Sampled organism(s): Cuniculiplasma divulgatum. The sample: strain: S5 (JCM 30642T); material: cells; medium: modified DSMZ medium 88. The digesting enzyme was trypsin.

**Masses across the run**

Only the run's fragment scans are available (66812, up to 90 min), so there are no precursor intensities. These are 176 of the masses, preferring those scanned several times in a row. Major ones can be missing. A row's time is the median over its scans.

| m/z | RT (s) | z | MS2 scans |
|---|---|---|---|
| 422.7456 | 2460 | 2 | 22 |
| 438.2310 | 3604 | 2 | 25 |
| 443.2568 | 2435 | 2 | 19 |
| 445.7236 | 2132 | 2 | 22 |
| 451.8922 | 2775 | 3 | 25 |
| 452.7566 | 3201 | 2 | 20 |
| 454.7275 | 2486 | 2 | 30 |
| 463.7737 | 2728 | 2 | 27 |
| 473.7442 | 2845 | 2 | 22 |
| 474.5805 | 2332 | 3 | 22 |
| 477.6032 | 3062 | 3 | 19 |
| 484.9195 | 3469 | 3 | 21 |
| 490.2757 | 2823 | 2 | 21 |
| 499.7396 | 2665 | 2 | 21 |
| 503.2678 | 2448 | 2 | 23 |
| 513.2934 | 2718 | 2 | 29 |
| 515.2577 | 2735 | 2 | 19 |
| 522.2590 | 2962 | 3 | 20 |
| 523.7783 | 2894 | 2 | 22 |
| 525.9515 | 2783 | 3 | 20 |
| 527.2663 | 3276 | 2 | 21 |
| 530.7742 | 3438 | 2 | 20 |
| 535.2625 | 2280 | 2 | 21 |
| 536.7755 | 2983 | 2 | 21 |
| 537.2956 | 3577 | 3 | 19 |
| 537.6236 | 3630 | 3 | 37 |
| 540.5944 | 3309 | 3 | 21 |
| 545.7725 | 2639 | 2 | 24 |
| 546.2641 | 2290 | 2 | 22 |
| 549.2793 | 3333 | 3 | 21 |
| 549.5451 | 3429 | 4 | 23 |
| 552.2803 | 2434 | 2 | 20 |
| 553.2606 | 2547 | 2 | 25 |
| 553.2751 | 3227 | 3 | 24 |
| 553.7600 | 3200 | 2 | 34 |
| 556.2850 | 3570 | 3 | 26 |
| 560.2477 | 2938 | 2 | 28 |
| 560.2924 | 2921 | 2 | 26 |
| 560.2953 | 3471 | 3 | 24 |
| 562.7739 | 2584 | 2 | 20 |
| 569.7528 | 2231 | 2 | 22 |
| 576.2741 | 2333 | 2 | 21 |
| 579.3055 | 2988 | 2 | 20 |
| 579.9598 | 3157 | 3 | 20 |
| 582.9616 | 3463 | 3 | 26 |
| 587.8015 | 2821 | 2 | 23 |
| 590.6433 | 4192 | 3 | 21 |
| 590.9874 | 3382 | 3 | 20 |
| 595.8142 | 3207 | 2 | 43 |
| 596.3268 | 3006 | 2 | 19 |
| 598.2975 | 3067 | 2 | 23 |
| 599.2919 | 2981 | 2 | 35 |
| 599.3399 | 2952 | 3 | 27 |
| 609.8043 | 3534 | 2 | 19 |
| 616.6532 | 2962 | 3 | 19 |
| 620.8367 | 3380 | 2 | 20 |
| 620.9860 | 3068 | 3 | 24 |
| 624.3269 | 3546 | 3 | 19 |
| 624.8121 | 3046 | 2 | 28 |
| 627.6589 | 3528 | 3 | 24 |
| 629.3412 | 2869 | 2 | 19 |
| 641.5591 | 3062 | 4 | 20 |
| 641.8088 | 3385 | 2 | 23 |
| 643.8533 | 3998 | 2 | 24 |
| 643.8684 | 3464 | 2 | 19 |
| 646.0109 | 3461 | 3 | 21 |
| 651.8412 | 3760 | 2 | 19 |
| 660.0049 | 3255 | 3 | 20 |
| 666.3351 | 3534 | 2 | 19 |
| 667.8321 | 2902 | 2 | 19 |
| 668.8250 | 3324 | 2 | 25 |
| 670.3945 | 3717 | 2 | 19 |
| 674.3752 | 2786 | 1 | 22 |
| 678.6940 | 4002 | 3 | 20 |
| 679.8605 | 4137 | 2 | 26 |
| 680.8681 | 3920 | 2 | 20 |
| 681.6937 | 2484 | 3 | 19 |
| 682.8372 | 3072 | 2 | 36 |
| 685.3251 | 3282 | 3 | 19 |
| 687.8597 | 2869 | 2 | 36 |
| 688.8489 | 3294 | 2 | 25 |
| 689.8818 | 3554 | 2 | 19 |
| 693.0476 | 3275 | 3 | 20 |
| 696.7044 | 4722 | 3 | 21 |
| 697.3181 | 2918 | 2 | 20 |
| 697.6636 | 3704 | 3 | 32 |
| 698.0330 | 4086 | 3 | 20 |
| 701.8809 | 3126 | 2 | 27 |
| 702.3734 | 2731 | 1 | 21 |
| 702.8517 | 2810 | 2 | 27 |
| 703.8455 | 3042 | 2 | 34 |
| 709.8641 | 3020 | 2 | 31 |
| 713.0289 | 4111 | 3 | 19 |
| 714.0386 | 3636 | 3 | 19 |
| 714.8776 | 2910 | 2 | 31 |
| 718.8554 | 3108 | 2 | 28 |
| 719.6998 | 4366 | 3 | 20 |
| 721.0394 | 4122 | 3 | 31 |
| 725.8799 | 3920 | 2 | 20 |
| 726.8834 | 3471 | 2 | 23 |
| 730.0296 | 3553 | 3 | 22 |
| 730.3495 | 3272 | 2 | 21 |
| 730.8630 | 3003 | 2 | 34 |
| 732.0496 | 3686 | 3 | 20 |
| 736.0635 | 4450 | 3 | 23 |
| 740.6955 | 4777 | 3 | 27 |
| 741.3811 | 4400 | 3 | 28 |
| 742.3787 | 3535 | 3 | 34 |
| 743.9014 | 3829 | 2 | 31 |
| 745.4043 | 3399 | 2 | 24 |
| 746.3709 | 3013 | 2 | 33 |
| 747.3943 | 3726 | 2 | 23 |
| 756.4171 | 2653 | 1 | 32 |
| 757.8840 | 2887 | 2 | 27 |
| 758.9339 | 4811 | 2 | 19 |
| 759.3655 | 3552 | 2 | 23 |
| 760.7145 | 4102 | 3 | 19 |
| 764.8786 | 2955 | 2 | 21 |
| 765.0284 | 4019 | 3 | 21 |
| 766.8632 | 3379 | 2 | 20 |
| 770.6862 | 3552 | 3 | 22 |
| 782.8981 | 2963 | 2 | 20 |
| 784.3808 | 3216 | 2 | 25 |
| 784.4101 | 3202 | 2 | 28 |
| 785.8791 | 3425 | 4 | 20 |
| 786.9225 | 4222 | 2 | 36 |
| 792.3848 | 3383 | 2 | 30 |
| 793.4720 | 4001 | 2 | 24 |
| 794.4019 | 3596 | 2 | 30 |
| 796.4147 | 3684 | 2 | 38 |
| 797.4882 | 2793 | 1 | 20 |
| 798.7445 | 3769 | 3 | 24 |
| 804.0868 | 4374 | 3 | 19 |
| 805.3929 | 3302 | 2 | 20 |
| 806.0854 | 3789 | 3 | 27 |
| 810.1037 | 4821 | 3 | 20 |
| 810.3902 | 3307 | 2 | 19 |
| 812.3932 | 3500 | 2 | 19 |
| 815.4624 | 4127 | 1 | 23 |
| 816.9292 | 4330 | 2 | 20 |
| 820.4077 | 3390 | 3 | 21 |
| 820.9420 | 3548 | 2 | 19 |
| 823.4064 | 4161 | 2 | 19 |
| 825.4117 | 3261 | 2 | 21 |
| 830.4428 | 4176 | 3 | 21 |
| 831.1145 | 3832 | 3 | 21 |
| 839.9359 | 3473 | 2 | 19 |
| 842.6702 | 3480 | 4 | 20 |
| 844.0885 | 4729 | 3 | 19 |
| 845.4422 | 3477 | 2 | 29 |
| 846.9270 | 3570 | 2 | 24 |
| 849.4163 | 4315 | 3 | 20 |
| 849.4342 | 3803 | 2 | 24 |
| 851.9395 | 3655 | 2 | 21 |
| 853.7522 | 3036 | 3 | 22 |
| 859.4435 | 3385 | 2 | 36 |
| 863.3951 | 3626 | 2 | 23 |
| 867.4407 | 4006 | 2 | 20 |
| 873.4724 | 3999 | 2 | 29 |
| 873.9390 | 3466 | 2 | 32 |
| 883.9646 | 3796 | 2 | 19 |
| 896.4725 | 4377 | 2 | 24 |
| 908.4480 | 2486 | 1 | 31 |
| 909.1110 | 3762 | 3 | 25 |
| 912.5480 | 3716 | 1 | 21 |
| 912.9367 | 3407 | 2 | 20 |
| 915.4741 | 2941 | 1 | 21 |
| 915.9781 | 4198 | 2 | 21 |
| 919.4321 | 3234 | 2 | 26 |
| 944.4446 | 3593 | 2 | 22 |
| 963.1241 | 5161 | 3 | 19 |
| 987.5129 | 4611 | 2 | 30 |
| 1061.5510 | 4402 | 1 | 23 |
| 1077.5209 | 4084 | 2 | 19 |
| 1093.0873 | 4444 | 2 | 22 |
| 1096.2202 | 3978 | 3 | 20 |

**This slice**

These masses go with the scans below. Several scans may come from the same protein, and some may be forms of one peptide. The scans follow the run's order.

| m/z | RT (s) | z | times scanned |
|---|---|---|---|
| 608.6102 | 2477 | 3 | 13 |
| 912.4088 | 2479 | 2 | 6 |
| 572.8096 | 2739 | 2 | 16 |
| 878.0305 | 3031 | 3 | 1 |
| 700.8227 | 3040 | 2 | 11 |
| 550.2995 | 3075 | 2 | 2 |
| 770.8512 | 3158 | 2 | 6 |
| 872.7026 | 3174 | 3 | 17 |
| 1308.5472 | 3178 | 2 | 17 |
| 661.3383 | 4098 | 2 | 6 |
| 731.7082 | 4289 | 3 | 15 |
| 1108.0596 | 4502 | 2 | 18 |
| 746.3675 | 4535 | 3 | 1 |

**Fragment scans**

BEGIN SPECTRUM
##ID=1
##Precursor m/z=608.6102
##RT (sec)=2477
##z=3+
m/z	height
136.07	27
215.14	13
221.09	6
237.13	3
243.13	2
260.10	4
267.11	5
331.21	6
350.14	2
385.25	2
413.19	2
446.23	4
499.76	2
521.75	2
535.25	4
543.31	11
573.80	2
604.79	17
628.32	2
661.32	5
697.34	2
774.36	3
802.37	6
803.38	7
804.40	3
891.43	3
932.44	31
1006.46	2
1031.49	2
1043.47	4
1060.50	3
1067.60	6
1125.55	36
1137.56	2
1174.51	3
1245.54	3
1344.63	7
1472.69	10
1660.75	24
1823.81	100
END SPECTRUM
Labelled peaks: 1344.63: y11, 1472.69: y12 +Q, 802.37: y13++ +M, 1660.75: y14 +G, 221.09: b2 +YG, 1823.81: p
Putative peptide: YGMQVEAEREEEEPK
Posterior probability: 90%
Competing matches: nothing close

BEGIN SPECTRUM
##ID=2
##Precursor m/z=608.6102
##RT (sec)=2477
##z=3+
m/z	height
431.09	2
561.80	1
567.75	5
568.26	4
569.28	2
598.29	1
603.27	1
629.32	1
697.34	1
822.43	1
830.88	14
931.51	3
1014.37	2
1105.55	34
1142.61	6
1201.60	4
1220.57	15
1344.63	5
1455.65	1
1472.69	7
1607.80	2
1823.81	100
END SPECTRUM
Labelled peaks: 1344.63: y11, 1472.69: y12 +Q, 830.88: y14++ +GM, 1455.65: y12-NH3, 1823.81: p
Putative peptide: YGMQVEAEREEEEPK
Posterior probability: 60%
Competing matches: nothing close

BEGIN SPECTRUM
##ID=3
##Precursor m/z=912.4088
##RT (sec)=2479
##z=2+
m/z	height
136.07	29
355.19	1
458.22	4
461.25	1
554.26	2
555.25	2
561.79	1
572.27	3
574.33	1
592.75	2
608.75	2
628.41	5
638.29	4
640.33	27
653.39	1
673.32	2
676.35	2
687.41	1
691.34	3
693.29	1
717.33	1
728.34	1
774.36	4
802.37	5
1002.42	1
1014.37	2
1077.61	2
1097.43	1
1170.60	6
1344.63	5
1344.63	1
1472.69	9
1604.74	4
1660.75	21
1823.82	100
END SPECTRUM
Same neutral mass as scan 1, at another charge and at about the same time. Shared peaks include scan 1's y11, y12, y13++ and y14.
Labelled peaks: 1344.63: y11, 1472.69: y12 +Q, 802.37: y13++ +M, 1660.75: y14 +G, 355.19: y3-H2O, 728.34: y12-NH3++, 1823.82: p
Putative peptide: YGMQVEAEREEEEPK
Posterior probability: 90%
Competing matches: nothing close

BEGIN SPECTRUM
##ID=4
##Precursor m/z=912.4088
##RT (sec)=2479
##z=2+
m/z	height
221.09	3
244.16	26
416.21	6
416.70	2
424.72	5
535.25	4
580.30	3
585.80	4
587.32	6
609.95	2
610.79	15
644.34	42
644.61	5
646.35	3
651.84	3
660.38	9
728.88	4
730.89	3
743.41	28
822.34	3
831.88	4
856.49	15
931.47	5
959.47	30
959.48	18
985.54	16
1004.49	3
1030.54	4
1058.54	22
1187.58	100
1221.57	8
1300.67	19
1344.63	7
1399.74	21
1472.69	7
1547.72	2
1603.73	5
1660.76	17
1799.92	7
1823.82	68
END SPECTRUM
The same precursor as scan 3 and at about the same time. The peaks in common include scan 3's y11, y12 and y14.
Labelled peaks: 244.16: y2 +PK, 1344.63: y11, 1472.69: y12 +Q, 1603.73: y13 +M, 1660.76: y14 +G, 221.09: b2 +YG, 1823.82: p
Putative peptide: YGMQVEAEREEEEPK
Posterior probability: 90%
Competing matches: nothing close

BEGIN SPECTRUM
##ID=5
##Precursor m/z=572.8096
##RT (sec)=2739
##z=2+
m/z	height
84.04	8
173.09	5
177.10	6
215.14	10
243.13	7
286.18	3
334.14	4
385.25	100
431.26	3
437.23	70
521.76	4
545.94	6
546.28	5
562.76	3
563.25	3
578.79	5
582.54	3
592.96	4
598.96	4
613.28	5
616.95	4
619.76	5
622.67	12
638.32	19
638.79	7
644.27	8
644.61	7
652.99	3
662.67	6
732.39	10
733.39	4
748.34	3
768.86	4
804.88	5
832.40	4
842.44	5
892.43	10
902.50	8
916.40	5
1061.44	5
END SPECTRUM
Labelled peaks: 431.26: y4, 546.28: y5 +D, 732.39: y7 +SV, 902.50: y9 +VA, 243.13: b2 +EL, 215.14: a2
Putative peptide: ELVASVDNGIK
Posterior probability: 90%
Competing matches: nothing close

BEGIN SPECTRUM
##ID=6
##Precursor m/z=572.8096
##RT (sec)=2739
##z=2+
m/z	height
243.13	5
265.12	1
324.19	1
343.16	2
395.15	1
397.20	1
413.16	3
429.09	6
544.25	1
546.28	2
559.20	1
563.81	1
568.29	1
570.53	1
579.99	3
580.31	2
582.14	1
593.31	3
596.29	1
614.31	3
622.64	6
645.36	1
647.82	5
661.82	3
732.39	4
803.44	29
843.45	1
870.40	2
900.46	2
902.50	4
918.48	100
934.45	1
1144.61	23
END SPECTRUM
Same precursor as scan 5 and at about the same time. Shared peaks include scan 5's b2, y7 and y9.
Labelled peaks: 645.36: y6, 732.39: y7 +S, 803.44: y8 +A, 902.50: y9 +V, 243.13: b2 +EL, 324.19: b3-H2O, 563.81: p-H2O++
Putative peptide: ELVASVDNGIK
Posterior probability: 90%
Competing matches: nothing close

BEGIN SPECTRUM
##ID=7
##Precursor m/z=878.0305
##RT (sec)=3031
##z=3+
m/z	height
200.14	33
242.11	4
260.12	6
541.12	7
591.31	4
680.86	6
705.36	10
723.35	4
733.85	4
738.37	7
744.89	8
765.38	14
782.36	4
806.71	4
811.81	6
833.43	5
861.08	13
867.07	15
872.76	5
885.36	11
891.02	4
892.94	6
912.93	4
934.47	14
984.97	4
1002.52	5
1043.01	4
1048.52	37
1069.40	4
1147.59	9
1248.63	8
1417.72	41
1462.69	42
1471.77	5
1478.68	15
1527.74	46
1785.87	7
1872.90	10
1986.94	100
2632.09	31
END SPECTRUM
Labelled peaks: 1069.40: y9, 2632.09: p
Putative peptide: YGNLNESEEAVEEVNSENDM[Oxidation]SEK
Posterior probability: 60%
Competing matches: nothing close

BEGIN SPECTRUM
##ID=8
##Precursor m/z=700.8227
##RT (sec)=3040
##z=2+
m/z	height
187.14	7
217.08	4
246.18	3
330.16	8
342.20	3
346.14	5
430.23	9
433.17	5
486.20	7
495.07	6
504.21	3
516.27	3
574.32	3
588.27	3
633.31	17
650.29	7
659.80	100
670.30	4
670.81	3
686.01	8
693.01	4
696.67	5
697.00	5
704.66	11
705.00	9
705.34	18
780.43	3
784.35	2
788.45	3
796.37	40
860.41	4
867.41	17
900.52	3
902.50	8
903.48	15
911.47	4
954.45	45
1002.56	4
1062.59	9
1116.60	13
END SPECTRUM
Labelled peaks: 780.43: y6, 911.47: y7 +M
Putative peptide: SDSAEMETVYLR
Posterior probability: 60%
Competing matches: nothing close

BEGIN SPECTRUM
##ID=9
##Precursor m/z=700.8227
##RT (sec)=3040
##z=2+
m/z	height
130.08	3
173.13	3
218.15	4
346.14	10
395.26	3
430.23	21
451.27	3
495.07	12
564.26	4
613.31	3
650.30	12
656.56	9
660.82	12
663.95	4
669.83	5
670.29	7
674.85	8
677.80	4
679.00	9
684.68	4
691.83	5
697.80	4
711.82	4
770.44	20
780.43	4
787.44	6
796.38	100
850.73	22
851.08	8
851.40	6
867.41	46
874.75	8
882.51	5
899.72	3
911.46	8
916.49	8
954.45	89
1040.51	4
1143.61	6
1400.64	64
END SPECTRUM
Labelled peaks: 451.27: y3 +YLR, 780.43: y6 +ETV, 911.46: y7 +M, 1040.51: y8 +E, 691.83: p-H2O++, 1400.64: p
Putative peptide: SDSAEMETVYLR
Posterior probability: 90%
Competing matches: nothing close

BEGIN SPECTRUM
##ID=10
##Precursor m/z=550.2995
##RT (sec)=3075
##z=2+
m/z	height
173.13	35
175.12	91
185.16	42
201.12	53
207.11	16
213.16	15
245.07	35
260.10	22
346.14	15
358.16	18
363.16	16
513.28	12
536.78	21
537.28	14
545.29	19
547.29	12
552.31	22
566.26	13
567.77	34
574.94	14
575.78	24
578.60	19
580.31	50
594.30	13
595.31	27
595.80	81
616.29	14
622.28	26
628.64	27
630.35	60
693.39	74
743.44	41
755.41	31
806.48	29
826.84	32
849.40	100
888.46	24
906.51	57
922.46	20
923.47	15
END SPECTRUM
Labelled peaks: -
Putative peptide: unknown

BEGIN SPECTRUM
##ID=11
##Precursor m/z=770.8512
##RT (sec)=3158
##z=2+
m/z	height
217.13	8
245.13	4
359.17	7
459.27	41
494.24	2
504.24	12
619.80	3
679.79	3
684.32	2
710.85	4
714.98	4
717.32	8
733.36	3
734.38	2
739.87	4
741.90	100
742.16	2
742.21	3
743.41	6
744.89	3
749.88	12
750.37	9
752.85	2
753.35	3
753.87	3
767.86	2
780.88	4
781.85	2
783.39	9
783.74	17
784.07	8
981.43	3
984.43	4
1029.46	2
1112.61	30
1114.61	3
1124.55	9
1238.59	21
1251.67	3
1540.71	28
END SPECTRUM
Labelled peaks: 981.43: y9, 1540.71: p
Putative peptide: IAPDYGSPEFGEMK
Posterior probability: 60%
Competing matches: nothing close

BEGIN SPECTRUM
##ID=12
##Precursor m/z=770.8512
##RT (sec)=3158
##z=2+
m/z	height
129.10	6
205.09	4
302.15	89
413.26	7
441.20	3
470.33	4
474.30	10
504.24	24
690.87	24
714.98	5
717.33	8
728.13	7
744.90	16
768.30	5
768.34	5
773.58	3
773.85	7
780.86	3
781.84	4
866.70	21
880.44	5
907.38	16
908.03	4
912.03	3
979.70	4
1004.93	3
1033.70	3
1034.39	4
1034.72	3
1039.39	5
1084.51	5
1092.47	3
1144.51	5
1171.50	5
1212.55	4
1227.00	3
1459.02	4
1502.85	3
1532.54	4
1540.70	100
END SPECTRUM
Labelled peaks: 1144.51: y10, 907.38: y8-NH3, 1540.70: p
Putative peptide: IAPDYGSPEFGEMK
Posterior probability: 60%
Competing matches: nothing close

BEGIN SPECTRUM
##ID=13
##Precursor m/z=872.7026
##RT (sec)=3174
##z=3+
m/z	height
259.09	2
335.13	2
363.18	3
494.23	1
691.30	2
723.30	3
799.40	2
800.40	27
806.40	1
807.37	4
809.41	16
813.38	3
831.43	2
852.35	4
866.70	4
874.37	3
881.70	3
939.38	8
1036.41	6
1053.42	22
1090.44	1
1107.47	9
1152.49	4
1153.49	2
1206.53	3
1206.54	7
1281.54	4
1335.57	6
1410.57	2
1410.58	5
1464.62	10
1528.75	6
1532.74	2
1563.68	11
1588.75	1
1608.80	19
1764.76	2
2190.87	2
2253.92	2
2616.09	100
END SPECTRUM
Labelled peaks: 363.18: y3 +SEK, 494.23: y4 +M, 723.30: y6 +ND, 852.35: y7 +E, 939.38: y8 +S, 1053.42: y9 +N, 1152.49: y10 +V, 1281.54: y11 +E, 1410.57: y12 +E, 335.13: b3 +YGN, 691.30: b6 +LNE, 1036.41: b9 +SEE, 1107.47: b10 +A, 1206.53: b11 +V, 1335.57: b12 +E, 1464.62: b13 +E, 1563.68: b14 +V, 1764.76: b16 +NS, 2253.92: b20, 1090.44: b10-NH3, 866.70: p-H2O+++, 2616.09: p, 1153.49: y10 isotope
Putative peptide: YGNLNESEEAVEEVNSENDMSEK
Posterior probability: 99%
Competing matches: nothing close

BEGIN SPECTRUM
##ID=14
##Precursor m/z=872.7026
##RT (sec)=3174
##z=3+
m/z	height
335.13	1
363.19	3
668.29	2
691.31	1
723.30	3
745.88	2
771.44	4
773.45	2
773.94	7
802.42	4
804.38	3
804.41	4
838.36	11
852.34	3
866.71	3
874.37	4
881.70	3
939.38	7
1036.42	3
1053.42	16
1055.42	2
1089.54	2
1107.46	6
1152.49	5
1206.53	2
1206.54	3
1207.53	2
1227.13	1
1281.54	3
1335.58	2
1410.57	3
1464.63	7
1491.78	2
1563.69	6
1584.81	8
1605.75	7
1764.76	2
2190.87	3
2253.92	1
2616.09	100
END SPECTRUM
The same precursor as scan 13 and at about the same time. Recurring here: that scan's y3, y6, y7, y8, y9, y10, y11 and y12.
Labelled peaks: 363.19: y3 +SEK, 723.30: y6 +NDM, 852.34: y7 +E, 939.38: y8 +S, 1053.42: y9 +N, 1152.49: y10 +V, 1281.54: y11 +E, 1410.57: y12 +E, 335.13: b3 +YGN, 691.31: b6 +LNE, 1036.42: b9 +SEE, 1107.46: b10 +A, 1206.53: b11 +V, 1335.58: b12 +E, 1464.63: b13 +E, 1563.69: b14 +V, 1764.76: b16 +NS, 2253.92: b20, 866.71: p-H2O+++, 2616.09: p, 1207.53: b11 isotope
Putative peptide: YGNLNESEEAVEEVNSENDMSEK
Posterior probability: 99%
Competing matches: nothing close

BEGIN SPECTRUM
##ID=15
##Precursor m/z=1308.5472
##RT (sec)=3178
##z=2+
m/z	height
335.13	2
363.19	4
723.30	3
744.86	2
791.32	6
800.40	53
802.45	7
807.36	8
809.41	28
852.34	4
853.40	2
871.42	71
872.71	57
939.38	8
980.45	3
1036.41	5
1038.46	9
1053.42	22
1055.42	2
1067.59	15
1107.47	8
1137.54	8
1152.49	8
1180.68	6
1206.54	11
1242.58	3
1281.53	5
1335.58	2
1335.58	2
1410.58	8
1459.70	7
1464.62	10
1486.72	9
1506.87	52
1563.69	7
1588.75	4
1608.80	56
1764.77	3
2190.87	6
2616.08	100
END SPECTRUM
The same neutral mass as scan 13, in a different charge state and at about the same time. Shared peaks include scan 13's y3, y6, y7, y8, y9, y10, y11 and y12.
Labelled peaks: 363.19: y3 +SEK, 723.30: y6 +NDM, 852.34: y7 +E, 939.38: y8 +S, 1053.42: y9 +N, 1152.49: y10 +V, 1281.53: y11 +E, 1410.58: y12 +E, 335.13: b3 +YGN, 1036.41: b9, 1107.47: b10 +A, 1206.54: b11 +V, 1335.58: b12 +E, 1464.62: b13 +E, 1563.69: b14 +V, 1764.77: b16 +NS
Putative peptide: YGNLNESEEAVEEVNSENDMSEK
Posterior probability: 99%
Competing matches: nothing close

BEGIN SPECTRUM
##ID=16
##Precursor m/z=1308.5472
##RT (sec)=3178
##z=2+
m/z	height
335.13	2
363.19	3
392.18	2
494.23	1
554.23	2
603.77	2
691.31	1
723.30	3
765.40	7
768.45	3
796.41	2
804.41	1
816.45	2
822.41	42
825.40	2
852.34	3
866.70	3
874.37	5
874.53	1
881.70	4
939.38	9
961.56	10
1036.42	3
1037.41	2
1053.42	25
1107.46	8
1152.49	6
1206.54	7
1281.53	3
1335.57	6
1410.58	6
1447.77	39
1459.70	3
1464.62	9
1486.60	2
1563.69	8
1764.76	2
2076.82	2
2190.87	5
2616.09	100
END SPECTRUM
Same precursor as scan 15 and at about the same time. The peaks in common include scan 15's y3, y6, y7, y8, y9, y10, y11 and y12.
Labelled peaks: 363.19: y3 +SEK, 494.23: y4 +M, 723.30: y6 +ND, 852.34: y7 +E, 939.38: y8 +S, 1053.42: y9 +N, 1152.49: y10 +V, 1281.53: y11 +E, 1410.58: y12 +E, 335.13: b3 +YGN, 691.31: b6 +LNE, 1036.42: b9 +SEE, 1107.46: b10 +A, 1206.54: b11 +V, 1335.57: b12 +E, 1464.62: b13 +E, 1563.69: b14 +V, 1764.76: b16 +NS, 2616.09: p
Putative peptide: YGNLNESEEAVEEVNSENDMSEK
Posterior probability: 99%
Competing matches: nothing close

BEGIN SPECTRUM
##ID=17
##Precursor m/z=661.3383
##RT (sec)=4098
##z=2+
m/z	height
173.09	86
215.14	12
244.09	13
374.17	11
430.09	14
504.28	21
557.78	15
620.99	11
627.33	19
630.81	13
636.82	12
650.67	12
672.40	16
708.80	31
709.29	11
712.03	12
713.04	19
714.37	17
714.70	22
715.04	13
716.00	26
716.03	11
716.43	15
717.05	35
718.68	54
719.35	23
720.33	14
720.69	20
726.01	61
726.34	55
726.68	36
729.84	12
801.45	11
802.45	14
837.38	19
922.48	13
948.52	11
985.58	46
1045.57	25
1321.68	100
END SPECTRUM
Labelled peaks: 672.40: y6, 801.45: y7 +E, 948.52: y8 +F, 1045.57: y9 +P, 374.17: b3 +EFP, 1321.68: p
Putative peptide: EFPFEIEGVVR
Posterior probability: 90%
Competing matches: nothing close

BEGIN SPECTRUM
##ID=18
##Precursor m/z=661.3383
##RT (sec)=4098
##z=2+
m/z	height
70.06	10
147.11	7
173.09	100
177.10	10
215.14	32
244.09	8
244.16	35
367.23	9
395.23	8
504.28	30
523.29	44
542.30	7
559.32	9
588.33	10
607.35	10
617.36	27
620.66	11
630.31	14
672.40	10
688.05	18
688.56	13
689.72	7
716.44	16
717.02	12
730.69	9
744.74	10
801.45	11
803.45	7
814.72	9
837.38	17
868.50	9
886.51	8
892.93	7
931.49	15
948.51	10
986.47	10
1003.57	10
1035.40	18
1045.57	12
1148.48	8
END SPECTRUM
Same precursor as scan 17 and at about the same time. The peaks in common include that scan's y6, y7, y8 and y9.
Labelled peaks: 559.32: y5, 672.40: y6 +I, 801.45: y7 +E, 948.51: y8 +F, 1045.57: y9 +P, 523.29: y9++, 542.30: y5-NH3, 931.49: y8-NH3
Putative peptide: EFPFEIEGVVR
Posterior probability: 99%
Competing matches: nothing close

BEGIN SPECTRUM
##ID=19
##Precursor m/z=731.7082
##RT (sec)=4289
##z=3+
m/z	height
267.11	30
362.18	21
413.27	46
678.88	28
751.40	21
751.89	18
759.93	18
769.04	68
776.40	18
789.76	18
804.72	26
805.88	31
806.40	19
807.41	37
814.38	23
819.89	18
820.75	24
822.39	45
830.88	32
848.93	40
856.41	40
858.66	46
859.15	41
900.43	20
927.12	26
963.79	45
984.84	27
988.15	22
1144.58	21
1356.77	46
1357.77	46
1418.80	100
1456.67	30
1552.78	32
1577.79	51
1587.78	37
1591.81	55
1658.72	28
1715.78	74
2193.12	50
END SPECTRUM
Labelled peaks: -
Putative peptide: no reliable match

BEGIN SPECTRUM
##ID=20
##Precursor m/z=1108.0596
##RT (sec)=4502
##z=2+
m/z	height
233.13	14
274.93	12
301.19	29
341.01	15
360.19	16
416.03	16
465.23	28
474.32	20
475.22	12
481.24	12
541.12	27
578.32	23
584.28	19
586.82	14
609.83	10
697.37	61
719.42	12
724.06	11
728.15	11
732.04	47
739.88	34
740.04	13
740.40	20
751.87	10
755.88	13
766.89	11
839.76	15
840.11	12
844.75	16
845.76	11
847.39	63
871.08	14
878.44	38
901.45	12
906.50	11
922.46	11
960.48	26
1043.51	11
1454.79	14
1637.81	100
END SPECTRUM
Labelled peaks: 301.19: y3 +PGK, 922.46: y8, 1637.81: y15, 465.23: b4, 578.32: b5 +I
Putative peptide: TTYVIPGDVLAYSEEYLPGK
Posterior probability: 60%
Competing matches: nothing close

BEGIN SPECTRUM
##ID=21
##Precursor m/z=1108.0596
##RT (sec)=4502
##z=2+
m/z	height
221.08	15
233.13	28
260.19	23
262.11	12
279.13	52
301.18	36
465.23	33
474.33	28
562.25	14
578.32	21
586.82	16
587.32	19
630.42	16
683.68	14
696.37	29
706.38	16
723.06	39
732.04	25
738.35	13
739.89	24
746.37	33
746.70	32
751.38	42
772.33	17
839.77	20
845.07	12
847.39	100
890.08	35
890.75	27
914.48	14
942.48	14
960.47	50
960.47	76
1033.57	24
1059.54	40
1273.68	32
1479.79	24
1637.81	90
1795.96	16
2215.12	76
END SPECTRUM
Labelled peaks: 301.18: y3 +PGK, 706.38: y6 +EYL, 1637.81: y15, 465.23: b4, 578.32: b5 +I, 2215.12: p
Putative peptide: TTYVIPGDVLAYSEEYLPGK
Posterior probability: 60%
Competing matches: nothing close

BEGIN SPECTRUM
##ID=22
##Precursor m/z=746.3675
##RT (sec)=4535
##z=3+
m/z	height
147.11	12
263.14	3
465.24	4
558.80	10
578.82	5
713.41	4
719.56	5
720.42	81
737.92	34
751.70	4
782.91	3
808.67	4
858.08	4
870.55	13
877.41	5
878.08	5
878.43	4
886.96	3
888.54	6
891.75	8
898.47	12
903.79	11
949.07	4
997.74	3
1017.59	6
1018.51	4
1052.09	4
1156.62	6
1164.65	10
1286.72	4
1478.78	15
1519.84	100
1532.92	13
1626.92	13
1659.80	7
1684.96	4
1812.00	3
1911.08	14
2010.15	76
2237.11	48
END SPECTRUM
Labelled peaks: -
Putative peptide: no confident match

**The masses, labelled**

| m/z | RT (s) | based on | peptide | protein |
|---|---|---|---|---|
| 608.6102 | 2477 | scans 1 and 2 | YGMQVEAEREEEEPK | Predicted redox protein, regulator of disulfide bond formation (A0A1N5VKS8) |
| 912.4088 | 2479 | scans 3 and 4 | YGMQVEAEREEEEPK | Predicted redox protein, regulator of disulfide bond formation (A0A1N5VKS8) |
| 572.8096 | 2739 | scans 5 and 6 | ELVASVDNGIK | csl4 |
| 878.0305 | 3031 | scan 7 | YGNLNESEEAVEEVNSENDM[Oxidation]SEK (uncertain) | Single-stranded DNA-binding protein (A0A1N5T734), if the peptide is right |
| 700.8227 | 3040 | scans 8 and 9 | SDSAEMETVYLR | Predicted redox protein, regulator of disulfide bond formation (A0A1N5VKS8) |
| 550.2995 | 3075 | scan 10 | no label | - |
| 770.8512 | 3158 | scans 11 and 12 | IAPDYGSPEFGEMK (uncertain) | csl4, if the peptide is right |
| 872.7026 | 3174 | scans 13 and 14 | YGNLNESEEAVEEVNSENDMSEK | Single-stranded DNA-binding protein (A0A1N5T734) |
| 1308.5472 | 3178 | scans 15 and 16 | YGNLNESEEAVEEVNSENDMSEK | Single-stranded DNA-binding protein (A0A1N5T734) |
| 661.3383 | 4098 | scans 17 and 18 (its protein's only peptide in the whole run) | EFPFEIEGVVR | Uncharacterized protein (A0A1N5WT48) (rests on one peptide) |
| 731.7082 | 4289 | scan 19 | no label | - |
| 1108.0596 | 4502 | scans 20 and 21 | TTYVIPGDVLAYSEEYLPGK (uncertain) | csl4, if the peptide is right |
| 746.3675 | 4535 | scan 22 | no label | - |

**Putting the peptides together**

- Scans 1, 3, 4 and 9: 2 peptides of Predicted redox protein, regulator of disulfide bond formation (CSP5_1395, A0A1N5VKS8). These scans cover residues 17-28 and 70-84 of its 149 residues. Scans 2 and 8 may belong here too.